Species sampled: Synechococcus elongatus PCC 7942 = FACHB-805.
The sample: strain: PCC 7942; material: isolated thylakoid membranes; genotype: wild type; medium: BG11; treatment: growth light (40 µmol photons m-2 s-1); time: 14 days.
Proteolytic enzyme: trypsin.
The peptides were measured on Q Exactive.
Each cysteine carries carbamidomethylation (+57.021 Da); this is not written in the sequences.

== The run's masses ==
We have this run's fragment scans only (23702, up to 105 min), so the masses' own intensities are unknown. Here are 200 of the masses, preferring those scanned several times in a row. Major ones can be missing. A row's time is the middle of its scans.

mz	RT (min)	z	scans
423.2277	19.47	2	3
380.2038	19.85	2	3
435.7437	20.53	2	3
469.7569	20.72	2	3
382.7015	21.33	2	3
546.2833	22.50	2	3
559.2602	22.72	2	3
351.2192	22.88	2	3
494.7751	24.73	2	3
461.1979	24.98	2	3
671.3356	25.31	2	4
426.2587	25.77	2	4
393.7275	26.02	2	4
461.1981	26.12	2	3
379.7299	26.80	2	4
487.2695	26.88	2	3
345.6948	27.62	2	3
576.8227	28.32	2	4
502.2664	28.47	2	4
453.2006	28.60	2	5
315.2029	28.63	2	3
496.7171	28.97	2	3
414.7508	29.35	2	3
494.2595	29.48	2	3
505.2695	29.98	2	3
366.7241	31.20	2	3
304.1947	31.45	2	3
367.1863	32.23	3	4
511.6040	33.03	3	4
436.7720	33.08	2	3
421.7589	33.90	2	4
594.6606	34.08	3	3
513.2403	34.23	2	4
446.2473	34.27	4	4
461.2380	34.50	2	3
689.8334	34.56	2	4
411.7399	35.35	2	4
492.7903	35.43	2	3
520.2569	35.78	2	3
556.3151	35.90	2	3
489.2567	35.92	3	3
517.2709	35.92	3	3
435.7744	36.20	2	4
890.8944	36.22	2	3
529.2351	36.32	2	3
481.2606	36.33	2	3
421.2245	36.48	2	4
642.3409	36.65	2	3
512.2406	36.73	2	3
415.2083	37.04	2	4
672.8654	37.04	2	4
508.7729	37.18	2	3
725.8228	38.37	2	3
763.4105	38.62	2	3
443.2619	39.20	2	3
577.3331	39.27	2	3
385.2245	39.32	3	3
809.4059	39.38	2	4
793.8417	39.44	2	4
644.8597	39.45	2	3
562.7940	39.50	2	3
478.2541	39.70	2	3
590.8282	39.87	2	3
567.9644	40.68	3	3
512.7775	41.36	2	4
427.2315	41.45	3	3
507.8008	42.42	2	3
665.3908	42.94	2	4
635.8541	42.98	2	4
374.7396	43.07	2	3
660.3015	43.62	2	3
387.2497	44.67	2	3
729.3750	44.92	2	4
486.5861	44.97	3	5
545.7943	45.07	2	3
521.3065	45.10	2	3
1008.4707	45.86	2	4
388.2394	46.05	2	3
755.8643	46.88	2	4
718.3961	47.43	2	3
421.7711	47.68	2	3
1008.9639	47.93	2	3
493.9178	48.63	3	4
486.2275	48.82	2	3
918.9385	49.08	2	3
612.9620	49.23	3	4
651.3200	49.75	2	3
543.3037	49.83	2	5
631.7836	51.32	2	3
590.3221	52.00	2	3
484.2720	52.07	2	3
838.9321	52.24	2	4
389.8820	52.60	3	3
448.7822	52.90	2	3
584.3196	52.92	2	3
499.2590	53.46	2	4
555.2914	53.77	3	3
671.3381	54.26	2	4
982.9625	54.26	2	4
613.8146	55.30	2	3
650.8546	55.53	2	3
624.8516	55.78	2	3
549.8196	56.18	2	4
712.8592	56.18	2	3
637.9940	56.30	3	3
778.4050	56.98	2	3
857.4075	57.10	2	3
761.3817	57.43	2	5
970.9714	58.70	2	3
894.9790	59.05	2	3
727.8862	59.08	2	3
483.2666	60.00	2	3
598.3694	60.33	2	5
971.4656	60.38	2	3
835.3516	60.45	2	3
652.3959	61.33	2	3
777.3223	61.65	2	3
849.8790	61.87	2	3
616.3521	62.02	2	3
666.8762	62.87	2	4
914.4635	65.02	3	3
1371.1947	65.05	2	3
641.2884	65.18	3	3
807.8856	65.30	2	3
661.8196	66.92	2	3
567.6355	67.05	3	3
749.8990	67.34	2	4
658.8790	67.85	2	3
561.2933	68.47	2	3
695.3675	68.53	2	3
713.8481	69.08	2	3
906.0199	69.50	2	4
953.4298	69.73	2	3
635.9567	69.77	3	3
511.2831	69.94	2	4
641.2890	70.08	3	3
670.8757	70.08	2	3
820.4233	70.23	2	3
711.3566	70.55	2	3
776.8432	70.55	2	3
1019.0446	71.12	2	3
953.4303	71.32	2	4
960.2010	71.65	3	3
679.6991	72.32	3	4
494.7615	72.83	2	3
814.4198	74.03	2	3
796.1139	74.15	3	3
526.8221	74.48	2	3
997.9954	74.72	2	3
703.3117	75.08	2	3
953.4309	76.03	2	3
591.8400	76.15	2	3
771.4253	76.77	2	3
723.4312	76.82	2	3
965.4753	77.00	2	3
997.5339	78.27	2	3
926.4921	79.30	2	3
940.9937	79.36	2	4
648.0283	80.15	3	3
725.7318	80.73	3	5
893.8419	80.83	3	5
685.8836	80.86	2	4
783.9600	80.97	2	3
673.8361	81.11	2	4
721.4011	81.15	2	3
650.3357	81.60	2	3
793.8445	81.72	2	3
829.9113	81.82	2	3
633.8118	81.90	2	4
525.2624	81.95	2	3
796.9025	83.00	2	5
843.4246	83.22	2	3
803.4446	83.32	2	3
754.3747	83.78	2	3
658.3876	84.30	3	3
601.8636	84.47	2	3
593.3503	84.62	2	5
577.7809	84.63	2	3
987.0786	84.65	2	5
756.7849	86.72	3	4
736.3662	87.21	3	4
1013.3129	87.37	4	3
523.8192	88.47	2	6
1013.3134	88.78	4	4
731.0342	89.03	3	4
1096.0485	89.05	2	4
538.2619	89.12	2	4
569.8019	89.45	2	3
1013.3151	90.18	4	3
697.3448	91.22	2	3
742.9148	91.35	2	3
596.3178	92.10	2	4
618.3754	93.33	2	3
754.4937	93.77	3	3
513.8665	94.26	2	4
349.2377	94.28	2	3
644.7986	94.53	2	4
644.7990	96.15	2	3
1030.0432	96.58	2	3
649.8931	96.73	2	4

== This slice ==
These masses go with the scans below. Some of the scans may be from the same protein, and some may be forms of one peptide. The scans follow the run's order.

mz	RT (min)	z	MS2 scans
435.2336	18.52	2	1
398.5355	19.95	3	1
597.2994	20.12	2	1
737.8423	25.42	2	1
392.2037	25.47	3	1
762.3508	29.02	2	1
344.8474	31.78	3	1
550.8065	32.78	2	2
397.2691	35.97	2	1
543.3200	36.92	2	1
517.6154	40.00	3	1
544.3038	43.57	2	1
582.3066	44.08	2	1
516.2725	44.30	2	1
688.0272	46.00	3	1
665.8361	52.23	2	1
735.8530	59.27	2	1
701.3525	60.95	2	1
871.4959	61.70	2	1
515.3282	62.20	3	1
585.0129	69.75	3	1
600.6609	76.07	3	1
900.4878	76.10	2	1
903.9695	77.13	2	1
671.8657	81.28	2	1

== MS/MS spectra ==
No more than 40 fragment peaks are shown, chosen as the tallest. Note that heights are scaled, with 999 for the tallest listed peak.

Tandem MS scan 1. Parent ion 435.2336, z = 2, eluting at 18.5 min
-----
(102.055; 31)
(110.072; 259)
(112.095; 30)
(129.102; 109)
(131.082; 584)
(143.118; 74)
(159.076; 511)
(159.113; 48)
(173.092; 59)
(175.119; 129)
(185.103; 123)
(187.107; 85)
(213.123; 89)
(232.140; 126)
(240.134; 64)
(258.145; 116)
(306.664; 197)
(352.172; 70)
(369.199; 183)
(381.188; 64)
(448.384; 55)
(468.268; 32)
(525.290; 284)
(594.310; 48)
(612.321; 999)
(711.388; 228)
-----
Fragment matches: y1 = 175.119, y2 = 232.140, y3 = 369.199, y4 = 468.268, y5 = 525.290, y6 = 612.321, y6^2+ = 306.664, y7 = 711.388, b2 = 159.076, b3 = 258.145, y3-NH3 = 352.172, y6-H2O = 594.310, b3-H2O = 240.134, a2 = 131.082, internal-VS-CO = 159.113, internal-VS = 187.107, internal-SGVH = 381.188, H immonium = 110.072
Putative peptide: SAVSGVHGR
Conf.: almost certain

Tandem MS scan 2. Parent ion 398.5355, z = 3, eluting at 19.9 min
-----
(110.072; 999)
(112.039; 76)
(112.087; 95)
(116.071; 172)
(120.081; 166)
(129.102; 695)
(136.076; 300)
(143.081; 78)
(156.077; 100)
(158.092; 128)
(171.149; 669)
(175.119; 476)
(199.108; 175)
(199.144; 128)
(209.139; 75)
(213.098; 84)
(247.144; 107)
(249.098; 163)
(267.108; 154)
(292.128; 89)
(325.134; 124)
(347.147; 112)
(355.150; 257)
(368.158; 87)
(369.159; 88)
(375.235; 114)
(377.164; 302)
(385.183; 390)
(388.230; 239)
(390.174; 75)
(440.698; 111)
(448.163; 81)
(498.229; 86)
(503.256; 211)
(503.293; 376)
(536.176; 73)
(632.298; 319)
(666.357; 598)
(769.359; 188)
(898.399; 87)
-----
Fragment matches: y1 = 175.119, y4 = 388.230, y5 = 503.256, y6 = 632.298, y7 = 769.359, y7^2+ = 385.183, y8 = 898.399, y9^2+ = 498.229, b2 = 199.144, y1-NH3 = 158.092, y8-H2O^2+ = 440.698, a2 = 171.149, internal-AA = 143.081, internal-EH-H2O = 249.098, internal-EH = 267.108, H immonium = 110.072, R-NH3 immonium = 112.087
Putative peptide: VVPEHEDAAAR
Conf.: almost certain

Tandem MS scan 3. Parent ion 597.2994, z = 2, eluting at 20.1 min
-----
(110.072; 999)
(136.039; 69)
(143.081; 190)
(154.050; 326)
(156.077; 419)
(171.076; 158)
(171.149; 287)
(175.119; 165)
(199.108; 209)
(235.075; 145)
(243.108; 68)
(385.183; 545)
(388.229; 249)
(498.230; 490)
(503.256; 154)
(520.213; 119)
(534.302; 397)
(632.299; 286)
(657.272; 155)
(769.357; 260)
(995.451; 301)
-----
Same neutral mass as scan 2, at another charge and at about the same time. The peaks in common include that scan's y1, y4, y5, y6, y7, y7^2+ and y9^2+.
Fragment matches: y1 = 175.119, y4 = 388.229, y5 = 503.256, y6 = 632.299, y7 = 769.357, y7^2+ = 385.183, y9 = 995.451, y9^2+ = 498.230, a2 = 171.149, internal-AA = 143.081, H immonium = 110.072
Putative peptide: VVPEHEDAAAR
Conf.: almost certain

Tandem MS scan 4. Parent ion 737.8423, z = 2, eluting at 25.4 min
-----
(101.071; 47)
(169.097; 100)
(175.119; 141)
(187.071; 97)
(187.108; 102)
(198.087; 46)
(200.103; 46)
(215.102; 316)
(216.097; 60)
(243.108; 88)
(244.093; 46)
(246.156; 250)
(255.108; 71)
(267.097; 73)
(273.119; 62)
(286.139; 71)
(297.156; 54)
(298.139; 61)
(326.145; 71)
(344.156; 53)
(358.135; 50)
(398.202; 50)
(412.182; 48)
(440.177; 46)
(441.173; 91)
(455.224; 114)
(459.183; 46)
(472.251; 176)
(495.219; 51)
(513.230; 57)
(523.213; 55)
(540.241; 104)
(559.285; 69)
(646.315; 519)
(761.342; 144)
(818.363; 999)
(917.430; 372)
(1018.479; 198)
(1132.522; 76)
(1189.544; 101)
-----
Fragment matches: y1 = 175.119, y2 = 246.156, y4 = 472.251, y5 = 559.285, y6 = 646.315, y7 = 761.342, y8 = 818.363, y9 = 917.430, y10 = 1018.479, y11 = 1132.522, y12 = 1189.544, b2 = 215.102, b3 = 286.139, y4-NH3 = 455.224, b5-NH3 = 440.177, b6-H2O = 540.241, a2 = 187.108, internal-DA = 187.071, internal-NT-H2O = 198.087, internal-NT = 216.097, internal-AGN = 243.108, internal-DAG = 244.093, internal-GNT-H2O = 255.108, internal-GNT = 273.119, internal-PEA = 298.139, internal-AGNT = 344.156, internal-DAGN = 358.135
Putative peptide: VDAGNTVGDSSPEAR
Conf.: almost certain

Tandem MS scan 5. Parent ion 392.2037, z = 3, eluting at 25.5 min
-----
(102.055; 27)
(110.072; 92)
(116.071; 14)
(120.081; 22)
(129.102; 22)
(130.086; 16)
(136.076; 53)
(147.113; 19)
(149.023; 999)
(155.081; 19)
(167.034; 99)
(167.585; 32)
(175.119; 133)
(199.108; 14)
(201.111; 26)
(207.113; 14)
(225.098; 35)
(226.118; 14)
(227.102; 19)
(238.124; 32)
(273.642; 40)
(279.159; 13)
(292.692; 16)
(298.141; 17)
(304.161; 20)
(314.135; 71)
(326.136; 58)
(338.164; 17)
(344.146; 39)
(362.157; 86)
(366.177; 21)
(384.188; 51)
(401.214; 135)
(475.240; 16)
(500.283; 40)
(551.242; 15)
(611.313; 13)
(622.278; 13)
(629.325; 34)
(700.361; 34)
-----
Fragment matches: y1 = 175.119, y2 = 304.161, y3 = 401.214, y3^2+ = 201.111, y4 = 500.283, y5 = 629.325, y6 = 700.361, b2 = 225.098, b3 = 362.157, b4 = 475.240, b4^2+ = 238.124, b5^2+ = 273.642, b6^2+ = 338.164, y3-NH3 = 384.188, y5-H2O = 611.313, b3-H2O = 344.146, E immonium = 102.055, H immonium = 110.072
Putative peptide: HSHLAEVPER
Conf.: almost certain

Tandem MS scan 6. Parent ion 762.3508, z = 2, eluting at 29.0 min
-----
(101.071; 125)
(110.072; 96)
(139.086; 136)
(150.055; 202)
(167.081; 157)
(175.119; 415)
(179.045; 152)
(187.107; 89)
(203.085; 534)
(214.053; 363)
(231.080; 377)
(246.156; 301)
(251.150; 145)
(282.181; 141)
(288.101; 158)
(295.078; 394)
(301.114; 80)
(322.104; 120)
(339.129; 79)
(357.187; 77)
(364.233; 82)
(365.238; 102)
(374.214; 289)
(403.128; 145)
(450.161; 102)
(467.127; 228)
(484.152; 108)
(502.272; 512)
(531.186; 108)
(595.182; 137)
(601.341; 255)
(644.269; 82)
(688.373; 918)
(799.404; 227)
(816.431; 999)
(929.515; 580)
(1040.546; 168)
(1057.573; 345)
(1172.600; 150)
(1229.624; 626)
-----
Fragment matches: y1 = 175.119, y2 = 246.156, y3 = 374.214, y4 = 502.272, y5 = 601.341, y6 = 688.373, y7 = 816.431, y8 = 929.515, y9 = 1057.573, y10 = 1172.600, y11 = 1229.624, b2 = 295.078, b4 = 467.127, b5 = 595.182, y3-NH3 = 357.187, y7-NH3 = 799.404, y9-NH3 = 1040.546, b2-CH4SO = 231.080, b3-CH4SO = 288.101, b4-CH4SO = 403.128, b5-CH4SO = 531.186, b6-CH4SO = 644.269, internal-SV = 187.107, internal-GDQ = 301.114, Q immonium = 101.071
Putative peptide: M[Oxidation]M[Oxidation]GDQLQSVQQAR
Conf.: almost certain

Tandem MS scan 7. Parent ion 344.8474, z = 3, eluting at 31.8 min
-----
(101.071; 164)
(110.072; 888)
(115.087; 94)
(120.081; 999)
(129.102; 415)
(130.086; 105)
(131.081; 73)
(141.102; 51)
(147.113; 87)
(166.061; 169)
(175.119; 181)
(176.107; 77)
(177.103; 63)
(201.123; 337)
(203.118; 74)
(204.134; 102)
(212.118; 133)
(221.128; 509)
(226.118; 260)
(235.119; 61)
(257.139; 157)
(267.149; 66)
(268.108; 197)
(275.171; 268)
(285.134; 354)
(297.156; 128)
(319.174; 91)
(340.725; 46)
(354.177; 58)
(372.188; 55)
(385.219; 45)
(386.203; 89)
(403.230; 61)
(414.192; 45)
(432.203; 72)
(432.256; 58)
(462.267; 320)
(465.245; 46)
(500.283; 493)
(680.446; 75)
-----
Fragment matches: y1 = 147.113, y2 = 204.134, y3 = 275.171, y4 = 403.230, y5 = 500.283, y6^2+ = 319.174, y1-H2O = 129.102, y1-NH3 = 130.086, y4-H2O = 385.219, y4-NH3 = 386.203, a2 = 221.128, internal-PQ = 226.118, internal-HP = 235.119, internal-FH-CO = 257.139, internal-FH = 285.134, internal-PQA = 297.156, internal-PQAG = 354.177, internal-FFH = 432.203, Q immonium = 101.071, H immonium = 110.072, F immonium = 120.081
Putative peptide: TFFHPQAGK
Conf.: almost certain

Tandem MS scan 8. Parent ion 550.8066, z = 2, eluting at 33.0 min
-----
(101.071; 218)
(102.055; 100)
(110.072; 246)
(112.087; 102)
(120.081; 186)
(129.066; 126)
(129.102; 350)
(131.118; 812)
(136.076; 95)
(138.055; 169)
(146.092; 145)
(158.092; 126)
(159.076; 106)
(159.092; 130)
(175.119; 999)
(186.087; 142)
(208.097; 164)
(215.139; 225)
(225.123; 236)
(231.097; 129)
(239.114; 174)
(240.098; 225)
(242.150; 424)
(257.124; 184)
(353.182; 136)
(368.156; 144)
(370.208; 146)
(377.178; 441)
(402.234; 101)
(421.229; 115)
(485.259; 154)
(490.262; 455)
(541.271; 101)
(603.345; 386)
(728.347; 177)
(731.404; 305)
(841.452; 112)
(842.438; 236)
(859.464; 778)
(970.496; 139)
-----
Fragment matches: y1 = 175.119, y3 = 377.178, y4 = 490.262, y5 = 603.345, y6 = 731.404, y7 = 859.464, b2 = 242.150, b3 = 370.208, y1-NH3 = 158.092, y7-H2O = 841.452, y7-NH3 = 842.438, y7-H2O^2+ = 421.229, y8-NH3 = 970.496, y8-H2O^2+ = 485.259, b2-NH3 = 225.123, b3-NH3 = 353.182, internal-QQ = 257.124, Q immonium = 101.071, R-NH3 immonium = 112.087
Putative peptide: LQQQLLSDR
Conf.: almost certain

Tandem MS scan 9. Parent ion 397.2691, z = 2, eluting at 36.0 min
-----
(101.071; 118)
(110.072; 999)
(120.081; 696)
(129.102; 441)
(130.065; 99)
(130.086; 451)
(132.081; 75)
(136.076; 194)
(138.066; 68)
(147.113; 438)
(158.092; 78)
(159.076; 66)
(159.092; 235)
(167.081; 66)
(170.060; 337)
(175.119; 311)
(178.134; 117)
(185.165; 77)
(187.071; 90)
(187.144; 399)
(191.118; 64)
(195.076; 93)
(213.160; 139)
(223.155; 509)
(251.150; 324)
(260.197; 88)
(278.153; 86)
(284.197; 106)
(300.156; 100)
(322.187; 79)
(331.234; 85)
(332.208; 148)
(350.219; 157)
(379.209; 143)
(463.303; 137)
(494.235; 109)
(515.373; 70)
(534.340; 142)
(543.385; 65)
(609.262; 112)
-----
Fragment matches: y1 = 147.113, y2 = 260.197, y3 = 331.234, y5 = 543.385, b2 = 251.150, b3 = 350.219, b4 = 463.303, b5 = 534.340, y1-H2O = 129.102, y1-NH3 = 130.086, b3-H2O = 332.208, a2 = 223.155, internal-IV-CO = 185.165, internal-IV = 213.160, internal-VLA = 284.197, H immonium = 110.072
Putative peptide: HIVLALK
Conf.: almost certain

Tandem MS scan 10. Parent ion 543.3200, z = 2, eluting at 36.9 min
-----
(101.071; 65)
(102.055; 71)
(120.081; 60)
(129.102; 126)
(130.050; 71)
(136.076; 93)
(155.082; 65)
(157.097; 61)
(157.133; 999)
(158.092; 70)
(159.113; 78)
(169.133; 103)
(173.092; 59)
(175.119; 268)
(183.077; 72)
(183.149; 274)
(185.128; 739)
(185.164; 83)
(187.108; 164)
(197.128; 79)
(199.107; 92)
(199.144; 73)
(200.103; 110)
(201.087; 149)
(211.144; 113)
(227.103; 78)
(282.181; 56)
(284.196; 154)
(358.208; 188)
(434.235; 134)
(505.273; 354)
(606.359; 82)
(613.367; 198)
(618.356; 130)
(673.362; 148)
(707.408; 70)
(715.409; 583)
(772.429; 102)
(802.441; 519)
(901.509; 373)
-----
Fragment matches: y1 = 175.119, y4 = 434.235, y5 = 505.273, y6 = 618.356, y7 = 715.409, y7^2+ = 358.208, y8 = 802.441, y9 = 901.509, b2 = 185.128, b3 = 284.196, y1-NH3 = 158.092, a2 = 157.133, internal-VS-CO = 159.113, internal-PI-CO = 183.149, internal-VS = 187.108, internal-PI = 211.144, internal-PIA = 282.181
Putative peptide: AIVSPIAGTTR
Conf.: almost certain

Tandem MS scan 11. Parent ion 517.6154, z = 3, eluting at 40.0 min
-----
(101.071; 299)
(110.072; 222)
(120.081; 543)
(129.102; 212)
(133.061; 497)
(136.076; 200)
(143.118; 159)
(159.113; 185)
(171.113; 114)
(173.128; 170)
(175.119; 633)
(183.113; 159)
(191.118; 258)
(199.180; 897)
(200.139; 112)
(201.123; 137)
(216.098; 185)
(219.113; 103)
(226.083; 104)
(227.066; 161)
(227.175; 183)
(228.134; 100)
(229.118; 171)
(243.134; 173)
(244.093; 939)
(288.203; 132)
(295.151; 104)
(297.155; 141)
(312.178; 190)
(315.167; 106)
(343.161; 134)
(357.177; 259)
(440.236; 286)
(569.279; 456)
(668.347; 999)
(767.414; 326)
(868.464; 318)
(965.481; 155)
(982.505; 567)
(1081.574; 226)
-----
Fragment matches: y1 = 175.119, y2 = 312.178, y3 = 440.236, y4 = 569.279, y5 = 668.347, y6 = 767.414, y7 = 868.464, y8 = 982.505, y9 = 1081.574, b2 = 227.175, y2-NH3 = 295.151, y8-NH3 = 965.481, a2 = 199.180, internal-TV-CO = 173.128, internal-TV-H2O = 183.113, internal-QV-CO = 200.139, internal-TV = 201.123, internal-NT = 216.098, internal-QV = 228.134, internal-LD = 229.118, internal-DQ = 244.093, internal-VNT-H2O = 297.155, internal-VNT = 315.167, internal-DQV = 343.161, internal-LDQ = 357.177, Q immonium = 101.071, H immonium = 110.072
Putative peptide: ILDQVNTVVEQHR
Conf.: almost certain

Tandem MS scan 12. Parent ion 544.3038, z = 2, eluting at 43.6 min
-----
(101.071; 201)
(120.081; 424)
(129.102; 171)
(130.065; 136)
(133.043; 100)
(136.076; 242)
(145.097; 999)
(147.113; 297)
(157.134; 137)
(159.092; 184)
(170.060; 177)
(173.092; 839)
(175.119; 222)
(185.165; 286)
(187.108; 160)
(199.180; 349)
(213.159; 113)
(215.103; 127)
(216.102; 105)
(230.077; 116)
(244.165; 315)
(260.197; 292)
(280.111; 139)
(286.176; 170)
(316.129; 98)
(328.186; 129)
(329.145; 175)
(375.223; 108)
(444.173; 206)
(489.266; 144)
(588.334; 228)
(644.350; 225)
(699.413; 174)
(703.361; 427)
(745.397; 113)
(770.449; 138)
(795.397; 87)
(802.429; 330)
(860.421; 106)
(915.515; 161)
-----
Fragment matches: y1 = 147.113, y2 = 260.197, y3 = 375.223, y4 = 489.266, y5 = 588.334, y6 = 703.361, y7 = 802.429, y8 = 915.515, b2 = 173.092, b3 = 286.176, y1-H2O = 129.102, a2 = 145.097, internal-IV-CO = 185.165, internal-VD-CO = 187.108, internal-IV = 213.159, internal-VD = 215.103, internal-ND = 230.077, internal-IVD = 328.186, internal-DVN = 329.145, internal-DVND = 444.173
Putative peptide: TAIVDVNDLK
Conf.: almost certain

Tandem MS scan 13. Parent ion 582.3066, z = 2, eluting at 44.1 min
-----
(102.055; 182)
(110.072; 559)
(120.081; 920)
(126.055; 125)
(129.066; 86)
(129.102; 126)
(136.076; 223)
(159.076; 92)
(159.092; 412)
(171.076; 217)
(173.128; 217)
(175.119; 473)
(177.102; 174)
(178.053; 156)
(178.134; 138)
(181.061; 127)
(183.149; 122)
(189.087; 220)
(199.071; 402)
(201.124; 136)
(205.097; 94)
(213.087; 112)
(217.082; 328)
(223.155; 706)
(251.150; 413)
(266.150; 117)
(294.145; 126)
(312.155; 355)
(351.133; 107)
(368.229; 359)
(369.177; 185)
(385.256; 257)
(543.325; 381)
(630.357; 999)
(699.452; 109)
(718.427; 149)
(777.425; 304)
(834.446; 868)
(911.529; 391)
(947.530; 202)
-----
Fragment matches: y1 = 175.119, y3 = 385.256, y5 = 543.325, y6 = 630.357, y7 = 777.425, y8 = 834.446, y9 = 947.530, b2 = 217.082, y3-NH3 = 368.229, b2-H2O = 199.071, b3-H2O = 312.155, b4-H2O = 369.177, a1 = 102.055, a2 = 189.087, internal-GT = 159.076, internal-SL-CO = 173.128, internal-GF-CO = 177.102, internal-SL = 201.124, internal-GF = 205.097, F immonium = 120.081
Putative peptide: ESLGFSGTPIR
Conf.: almost certain

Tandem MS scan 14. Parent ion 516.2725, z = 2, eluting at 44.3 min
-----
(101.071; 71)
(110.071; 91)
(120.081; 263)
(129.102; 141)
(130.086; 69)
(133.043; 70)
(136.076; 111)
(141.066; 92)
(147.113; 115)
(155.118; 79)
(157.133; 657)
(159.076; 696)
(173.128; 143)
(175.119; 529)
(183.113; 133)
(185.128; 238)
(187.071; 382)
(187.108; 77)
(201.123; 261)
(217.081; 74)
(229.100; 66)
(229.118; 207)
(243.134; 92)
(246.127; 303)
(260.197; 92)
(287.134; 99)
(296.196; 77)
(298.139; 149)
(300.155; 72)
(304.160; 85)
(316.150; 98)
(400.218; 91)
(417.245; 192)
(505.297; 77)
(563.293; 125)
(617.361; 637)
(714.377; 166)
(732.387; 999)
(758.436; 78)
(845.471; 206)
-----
Fragment matches: y1 = 175.119, y2 = 304.160, y3 = 417.245, y5 = 617.361, y6 = 732.387, y7 = 845.471, b2 = 187.071, b3 = 300.155, y2-NH3 = 287.134, y3-NH3 = 400.218, y6-H2O = 714.377, a2 = 159.076, internal-AI-CO = 157.133, internal-TV-CO = 173.128, internal-TV-H2O = 183.113, internal-AI = 185.128, internal-TV = 201.123, internal-DT = 217.081, internal-ID = 229.118, internal-IE = 243.134, internal-DTV-H2O = 298.139, internal-DTV = 316.150
Putative peptide: DAIDTVIER
Conf.: almost certain

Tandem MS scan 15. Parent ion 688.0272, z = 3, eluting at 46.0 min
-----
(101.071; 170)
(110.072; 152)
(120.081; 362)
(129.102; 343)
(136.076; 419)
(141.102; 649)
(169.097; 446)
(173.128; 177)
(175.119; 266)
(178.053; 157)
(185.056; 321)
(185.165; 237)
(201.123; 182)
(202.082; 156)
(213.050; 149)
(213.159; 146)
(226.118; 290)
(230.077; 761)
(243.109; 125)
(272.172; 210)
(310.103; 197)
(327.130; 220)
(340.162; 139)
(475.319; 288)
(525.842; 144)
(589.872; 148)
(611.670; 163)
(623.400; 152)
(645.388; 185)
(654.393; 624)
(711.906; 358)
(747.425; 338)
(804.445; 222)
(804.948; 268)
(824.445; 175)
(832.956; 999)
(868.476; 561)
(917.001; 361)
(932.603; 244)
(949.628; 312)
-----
Fragment matches: y1 = 175.119, y2 = 272.172, y8 = 949.628, y8^2+ = 475.319, y9^2+ = 525.842, y10^2+ = 589.872, y11^2+ = 654.393, y12^2+ = 711.906, y13^2+ = 747.425, y14^2+ = 804.445, y15^2+ = 832.956, y16^2+ = 868.476, y17^2+ = 917.001, y17^3+ = 611.670, b2 = 230.077, b3 = 327.130, y5-NH3 = 623.400, y8-NH3 = 932.603, y11-H2O^2+ = 645.388, y15-NH3^2+ = 824.445, b2-NH3 = 213.050, b3-NH3 = 310.103, a2 = 202.082, internal-PA-CO = 141.102, internal-PA = 169.097, internal-IV-CO = 185.165, internal-IV = 213.159, internal-PAG = 226.118, internal-AGN = 243.109, internal-NPAG = 340.162, Q immonium = 101.071, y14^2+ isotope = 804.948
Putative peptide: DNPAGNADEQTPIVLVRPR
Conf.: almost certain

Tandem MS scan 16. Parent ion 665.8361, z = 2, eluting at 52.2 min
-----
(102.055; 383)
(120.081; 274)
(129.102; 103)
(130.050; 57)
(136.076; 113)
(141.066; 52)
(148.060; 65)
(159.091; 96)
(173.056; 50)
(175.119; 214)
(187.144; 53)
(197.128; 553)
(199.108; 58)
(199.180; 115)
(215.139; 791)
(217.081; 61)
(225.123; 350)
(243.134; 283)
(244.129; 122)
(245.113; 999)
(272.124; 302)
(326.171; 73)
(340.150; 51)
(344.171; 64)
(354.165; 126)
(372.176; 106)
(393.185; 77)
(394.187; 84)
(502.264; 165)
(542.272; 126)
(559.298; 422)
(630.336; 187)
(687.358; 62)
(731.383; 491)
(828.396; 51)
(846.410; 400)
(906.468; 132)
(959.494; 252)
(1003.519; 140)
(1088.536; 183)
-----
Fragment matches: y1 = 175.119, y4 = 559.298, y5 = 630.336, y6 = 731.383, y7 = 846.410, y8 = 959.494, y9 = 1088.536, b2 = 243.134, b3 = 372.176, y2-NH3 = 344.171, y4-NH3 = 542.272, y7-H2O = 828.396, b2-H2O = 225.123, b3-H2O = 354.165, a1 = 102.055, a2 = 215.139, internal-PT = 199.108, internal-DT = 217.081, W immonium = 159.091
Putative peptide: ELELDTAPTWR
Conf.: almost certain

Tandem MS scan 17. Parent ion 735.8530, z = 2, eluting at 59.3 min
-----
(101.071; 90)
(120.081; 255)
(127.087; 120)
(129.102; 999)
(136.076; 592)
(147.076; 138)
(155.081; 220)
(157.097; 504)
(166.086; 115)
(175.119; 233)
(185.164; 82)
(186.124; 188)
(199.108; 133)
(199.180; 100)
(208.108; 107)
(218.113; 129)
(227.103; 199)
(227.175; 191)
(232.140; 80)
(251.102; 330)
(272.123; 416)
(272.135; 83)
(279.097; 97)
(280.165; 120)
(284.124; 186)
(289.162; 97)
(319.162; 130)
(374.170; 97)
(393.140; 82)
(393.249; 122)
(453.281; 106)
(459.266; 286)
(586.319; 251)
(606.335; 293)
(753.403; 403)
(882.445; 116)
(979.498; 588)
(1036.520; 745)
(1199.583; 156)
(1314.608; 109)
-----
Fragment matches: y1 = 175.119, y2 = 289.162, y4 = 459.266, y5 = 606.335, y6 = 753.403, y7 = 882.445, y8 = 979.498, y9 = 1036.520, y10 = 1199.583, y11 = 1314.608, b2 = 157.097, b3 = 272.123, y2-NH3 = 272.135, a2 = 129.102, internal-GP-CO = 127.087, internal-GP = 155.081, internal-PE-CO = 199.108, internal-PE = 227.103, internal-DY-CO = 251.102, internal-DY = 279.097, internal-GPE = 284.124, internal-PEF = 374.170, F immonium = 120.081, Y immonium = 136.076
Putative peptide: GVDYGPEFFGINR
Conf.: almost certain

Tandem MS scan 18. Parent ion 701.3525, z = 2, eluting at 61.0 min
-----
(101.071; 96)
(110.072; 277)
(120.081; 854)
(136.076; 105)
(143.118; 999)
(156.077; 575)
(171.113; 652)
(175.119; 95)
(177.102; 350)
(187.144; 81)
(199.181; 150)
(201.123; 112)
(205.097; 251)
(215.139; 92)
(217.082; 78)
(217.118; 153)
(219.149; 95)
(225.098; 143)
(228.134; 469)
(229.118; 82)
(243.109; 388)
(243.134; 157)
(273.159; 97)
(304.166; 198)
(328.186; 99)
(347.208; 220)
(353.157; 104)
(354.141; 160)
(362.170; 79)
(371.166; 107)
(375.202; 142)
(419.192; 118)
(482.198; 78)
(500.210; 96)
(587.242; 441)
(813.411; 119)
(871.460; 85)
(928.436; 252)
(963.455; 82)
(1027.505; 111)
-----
Fragment matches: y1 = 156.077, y2 = 243.109, y3 = 371.166, y4 = 500.210, y5 = 587.242, y7 = 813.411, y8 = 928.436, y9 = 1027.505, b2 = 171.113, b3 = 228.134, b4 = 375.202, y2-H2O = 225.098, y3-H2O = 353.157, y3-NH3 = 354.141, y4-H2O = 482.198, a2 = 143.118, a4 = 347.208, internal-GF-CO = 177.102, internal-IS = 201.123, internal-GF = 205.097, internal-SE = 217.082, internal-DL = 229.118, internal-VGF = 304.166, internal-VDL = 328.186, internal-FVD = 362.170, internal-GFVD = 419.192, Q immonium = 101.071, H immonium = 110.072, F immonium = 120.081
Putative peptide: AVGFVDLISEQSH
Conf.: almost certain

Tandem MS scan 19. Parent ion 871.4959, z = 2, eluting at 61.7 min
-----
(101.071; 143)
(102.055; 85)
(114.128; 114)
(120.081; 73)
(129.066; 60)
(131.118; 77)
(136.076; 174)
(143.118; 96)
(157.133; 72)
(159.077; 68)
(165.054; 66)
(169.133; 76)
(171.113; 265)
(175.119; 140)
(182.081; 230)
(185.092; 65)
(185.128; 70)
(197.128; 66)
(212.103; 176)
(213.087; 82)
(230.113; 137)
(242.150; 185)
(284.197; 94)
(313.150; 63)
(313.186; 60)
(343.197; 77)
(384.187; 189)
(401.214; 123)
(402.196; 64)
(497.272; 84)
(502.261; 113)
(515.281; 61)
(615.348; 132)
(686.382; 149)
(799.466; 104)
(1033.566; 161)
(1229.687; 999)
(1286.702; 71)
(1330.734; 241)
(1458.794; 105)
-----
Fragment matches: y1 = 175.119, y3 = 401.214, y4 = 502.261, y5 = 615.348, y6 = 686.382, y7 = 799.466, y9 = 1033.566, y11 = 1229.687, y12 = 1330.734, y13 = 1458.794, b2 = 171.113, b3 = 284.197, y3-NH3 = 384.187, a2 = 143.118, internal-AI-CO = 157.133, internal-PV-CO = 169.133, internal-AI = 185.128, internal-PV = 197.128, internal-QT-H2O = 212.103, internal-QT = 230.113, internal-IQ = 242.150, internal-AIQ = 313.186, internal-IQT = 343.197, Q immonium = 101.071, E immonium = 102.055, Y immonium = 136.076
Putative peptide: VAIQTPVYALALTPER
Conf.: almost certain

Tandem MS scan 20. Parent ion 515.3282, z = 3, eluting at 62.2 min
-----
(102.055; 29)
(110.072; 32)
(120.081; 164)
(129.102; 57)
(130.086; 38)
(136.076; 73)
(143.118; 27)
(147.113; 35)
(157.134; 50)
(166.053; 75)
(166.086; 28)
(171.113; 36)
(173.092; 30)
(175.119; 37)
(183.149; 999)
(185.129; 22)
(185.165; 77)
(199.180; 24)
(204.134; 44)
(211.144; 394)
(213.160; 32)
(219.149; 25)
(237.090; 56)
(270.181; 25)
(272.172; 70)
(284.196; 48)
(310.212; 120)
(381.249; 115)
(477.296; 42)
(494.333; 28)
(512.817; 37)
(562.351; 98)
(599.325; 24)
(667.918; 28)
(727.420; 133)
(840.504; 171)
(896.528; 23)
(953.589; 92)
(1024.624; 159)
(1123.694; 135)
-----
Fragment matches: y1 = 147.113, y2 = 204.134, y7 = 727.420, y8 = 840.504, y9 = 953.589, y9^2+ = 477.296, y10 = 1024.624, y10^2+ = 512.817, y11 = 1123.694, y11^2+ = 562.351, b2 = 211.144, y1-H2O = 129.102, y1-NH3 = 130.086, a2 = 183.149, internal-VA-CO = 143.118, internal-AI-CO = 157.134, internal-VA = 171.113, internal-AI = 185.129, internal-IV-CO = 185.165, internal-IV = 213.160, internal-IVA = 284.196, internal-PIV = 310.212, internal-PIVA = 381.249, internal-PIVAI = 494.333
Putative peptide: PLPIVAILGRPNVGK
Conf.: almost certain

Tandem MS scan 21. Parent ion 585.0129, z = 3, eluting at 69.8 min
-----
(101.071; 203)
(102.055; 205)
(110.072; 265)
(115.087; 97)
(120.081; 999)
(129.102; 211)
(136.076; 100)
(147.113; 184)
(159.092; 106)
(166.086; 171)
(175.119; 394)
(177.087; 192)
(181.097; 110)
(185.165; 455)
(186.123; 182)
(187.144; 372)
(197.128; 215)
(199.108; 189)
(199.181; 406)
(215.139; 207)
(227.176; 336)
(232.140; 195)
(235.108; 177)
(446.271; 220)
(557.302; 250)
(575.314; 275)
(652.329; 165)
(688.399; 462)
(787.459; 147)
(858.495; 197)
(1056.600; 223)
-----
Fragment matches: y1 = 175.119, y4 = 446.271, y5 = 575.314, y6 = 688.399, y7 = 787.459, y8 = 858.495, y10 = 1056.600, b2 = 227.176, y5-H2O = 557.302, a2 = 199.181, E immonium = 102.055
Putative peptide: ILAASAGLPTAVLESALR
Conf.: highly likely

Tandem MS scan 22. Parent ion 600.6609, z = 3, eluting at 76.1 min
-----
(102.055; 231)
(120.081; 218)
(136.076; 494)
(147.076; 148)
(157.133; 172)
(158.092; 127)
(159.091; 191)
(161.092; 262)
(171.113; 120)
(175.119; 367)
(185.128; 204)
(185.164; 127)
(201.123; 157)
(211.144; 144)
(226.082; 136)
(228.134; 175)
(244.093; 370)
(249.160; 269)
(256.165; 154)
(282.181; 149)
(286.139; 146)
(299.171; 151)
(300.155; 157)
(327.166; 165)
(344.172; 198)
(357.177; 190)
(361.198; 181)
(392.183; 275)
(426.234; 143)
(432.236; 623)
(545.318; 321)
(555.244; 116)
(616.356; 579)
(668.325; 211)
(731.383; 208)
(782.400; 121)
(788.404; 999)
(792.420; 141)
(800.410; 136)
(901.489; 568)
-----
Fragment matches: y1 = 175.119, y2 = 361.198, y3 = 432.236, y4 = 545.318, y5 = 616.356, y6 = 731.383, y7 = 788.404, y8 = 901.489, b8 = 800.410, y1-NH3 = 158.092, y2-NH3 = 344.172, b4-H2O = 327.166, b5-H2O = 426.234, b8-H2O = 782.400, internal-AI-CO = 157.133, internal-LG = 171.113, internal-AI = 185.128, internal-NE-H2O = 226.082, internal-IN = 228.134, internal-NE = 244.093, internal-AIA = 256.165, internal-LGD = 286.139, internal-DAI = 300.155, internal-INE = 357.177, E immonium = 102.055, W immonium = 159.091
Putative peptide: VGTSVINEVLGDAIAWR
Conf.: almost certain

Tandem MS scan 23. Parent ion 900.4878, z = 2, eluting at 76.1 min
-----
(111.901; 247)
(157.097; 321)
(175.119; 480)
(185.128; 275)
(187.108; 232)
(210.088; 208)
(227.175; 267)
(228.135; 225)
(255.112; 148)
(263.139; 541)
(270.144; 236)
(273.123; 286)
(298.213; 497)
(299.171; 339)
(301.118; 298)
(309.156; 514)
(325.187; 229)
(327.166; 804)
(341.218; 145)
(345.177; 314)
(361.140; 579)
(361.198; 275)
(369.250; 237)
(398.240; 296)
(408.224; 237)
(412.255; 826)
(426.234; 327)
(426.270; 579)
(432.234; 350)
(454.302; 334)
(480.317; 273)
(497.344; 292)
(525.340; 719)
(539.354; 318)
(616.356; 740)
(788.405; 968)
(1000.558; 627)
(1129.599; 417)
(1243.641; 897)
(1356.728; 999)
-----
Same neutral mass as scan 22, in a different charge state and at about the same time. Recurring here: that scan's y1, y2, y3, y5 and y7.
Fragment matches: y1 = 175.119, y2 = 361.198, y3 = 432.234, y5 = 616.356, y7 = 788.405, y9 = 1000.558, y10 = 1129.599, y11 = 1243.641, y12 = 1356.728, b2 = 157.097, b4 = 345.177, b4-H2O = 327.166, b5-H2O = 426.234, internal-AI = 185.128, internal-SV = 187.108, internal-IN = 228.135
Putative peptide: VGTSVINEVLGDAIAWR
Conf.: almost certain

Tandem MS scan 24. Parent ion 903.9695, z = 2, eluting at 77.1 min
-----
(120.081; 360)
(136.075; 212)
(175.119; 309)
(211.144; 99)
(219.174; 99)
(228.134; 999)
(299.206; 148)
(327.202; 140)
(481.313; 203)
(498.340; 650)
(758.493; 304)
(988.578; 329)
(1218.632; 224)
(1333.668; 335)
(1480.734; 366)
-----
Fragment matches: y1 = 175.119, y4 = 498.340, y6 = 758.493, y8 = 988.578, y10 = 1218.632, y11 = 1333.668, y12 = 1480.734, b3 = 228.134, b4 = 327.202, y4-NH3 = 481.313, a4 = 299.206, internal-LP = 211.144, F immonium = 120.081
Putative peptide: GGLVFDDDTEFLPLIR
Conf.: almost certain

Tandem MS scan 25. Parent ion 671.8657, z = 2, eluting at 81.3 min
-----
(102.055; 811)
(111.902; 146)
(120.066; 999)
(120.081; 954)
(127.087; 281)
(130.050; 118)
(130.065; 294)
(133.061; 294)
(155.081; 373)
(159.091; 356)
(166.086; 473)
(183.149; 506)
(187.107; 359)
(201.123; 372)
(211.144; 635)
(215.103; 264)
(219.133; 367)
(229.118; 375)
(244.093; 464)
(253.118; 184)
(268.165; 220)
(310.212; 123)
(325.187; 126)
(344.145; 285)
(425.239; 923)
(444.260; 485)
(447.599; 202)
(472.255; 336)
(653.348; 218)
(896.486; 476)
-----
Fragment matches: y1 = 120.066, y2 = 219.133, b2 = 155.081, b3 = 268.165, b4 = 325.187, b5 = 472.255, b9 = 896.486, y1-H2O = 102.055, y2-H2O = 201.123, a2 = 127.087, a5 = 444.260, internal-PL-CO = 183.149, internal-VD-CO = 187.107, internal-PL = 211.144, internal-VD = 215.103, internal-VE = 229.118, internal-PLV = 310.212, internal-DVE = 344.145, internal-PLVD = 425.239, internal-PLVDVE = 653.348, F immonium = 120.081
Putative peptide: GPLGFPLVDVEVT
Conf.: almost certain

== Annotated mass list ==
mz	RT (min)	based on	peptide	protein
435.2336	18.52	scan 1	SAVSGVHGR	Elongation factor EF-G (Q31LF7)
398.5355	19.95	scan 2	VVPEHEDAAAR	F420-0:Gamma-glutamyl ligase (Q31KI9)
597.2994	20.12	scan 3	VVPEHEDAAAR	F420-0:Gamma-glutamyl ligase (Q31KI9)
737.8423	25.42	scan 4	VDAGNTVGDSSPEAR	Elongation factor EF-G (Q31LF7)
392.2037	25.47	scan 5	HSHLAEVPER	Elongation factor EF-G (Q31LF7)
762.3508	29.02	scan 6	M[Oxidation]M[Oxidation]GDQLQSVQQAR	Elongation factor EF-G (Q31LF7)
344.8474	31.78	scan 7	TFFHPQAGK	Elongation factor EF-G (Q31LF7)
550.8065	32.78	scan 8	LQQQLLSDR	Elongation factor EF-G (Q31LF7)
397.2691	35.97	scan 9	HIVLALK	F420-0:Gamma-glutamyl ligase (Q31KI9)
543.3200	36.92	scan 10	AIVSPIAGTTR	der
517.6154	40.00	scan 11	ILDQVNTVVEQHR	der
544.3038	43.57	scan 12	TAIVDVNDLK	F420-0:Gamma-glutamyl ligase (Q31KI9)
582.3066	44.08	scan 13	ESLGFSGTPIR	der
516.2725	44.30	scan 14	DAIDTVIER	der
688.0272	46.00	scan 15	DNPAGNADEQTPIVLVRPR	F420-0:Gamma-glutamyl ligase (Q31KI9)
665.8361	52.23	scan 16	ELELDTAPTWR	F420-0:Gamma-glutamyl ligase (Q31KI9)
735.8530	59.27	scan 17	GVDYGPEFFGINR	der
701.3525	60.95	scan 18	AVGFVDLISEQSH	Elongation factor EF-G (Q31LF7)
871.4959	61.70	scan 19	VAIQTPVYALALTPER	Elongation factor EF-G (Q31LF7)
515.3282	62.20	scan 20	PLPIVAILGRPNVGK	der
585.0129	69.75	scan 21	ILAASAGLPTAVLESALR	F420-0:Gamma-glutamyl ligase (Q31KI9)
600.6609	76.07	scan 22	VGTSVINEVLGDAIAWR	der
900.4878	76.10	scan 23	VGTSVINEVLGDAIAWR	der
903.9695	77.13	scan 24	GGLVFDDDTEFLPLIR	der
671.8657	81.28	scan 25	GPLGFPLVDVEVT	Elongation factor EF-G (Q31LF7)

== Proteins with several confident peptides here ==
- Scans 1, 4, 5, 6, 7, 8, 18, 19 and 25: 9 peptides of Elongation factor EF-G (Synpcc7942_2082, Q31LF7). These scans cover residues 41-55, 167-179, 289-297, 325-337, 368-383, 455-463, 520-532 and 642-660 of its 662 residues.
- Scans 2, 3, 9, 12, 15, 16 and 21: 6 peptides of F420-0:Gamma-glutamyl ligase (Synpcc7942_2400, Q31KI9). These scans cover residues 92-102, 157-174, 336-345 and 349-385 of its 385 residues.
- Scans 10, 11, 13, 14, 17, 20, 22, 23 and 24: 8 peptides of GTPase Der (der, Q31KP9). These scans cover residues 2-16, 59-74, 203-222, 240-252, 341-353, 356-372 and 422-432 of its 453 residues.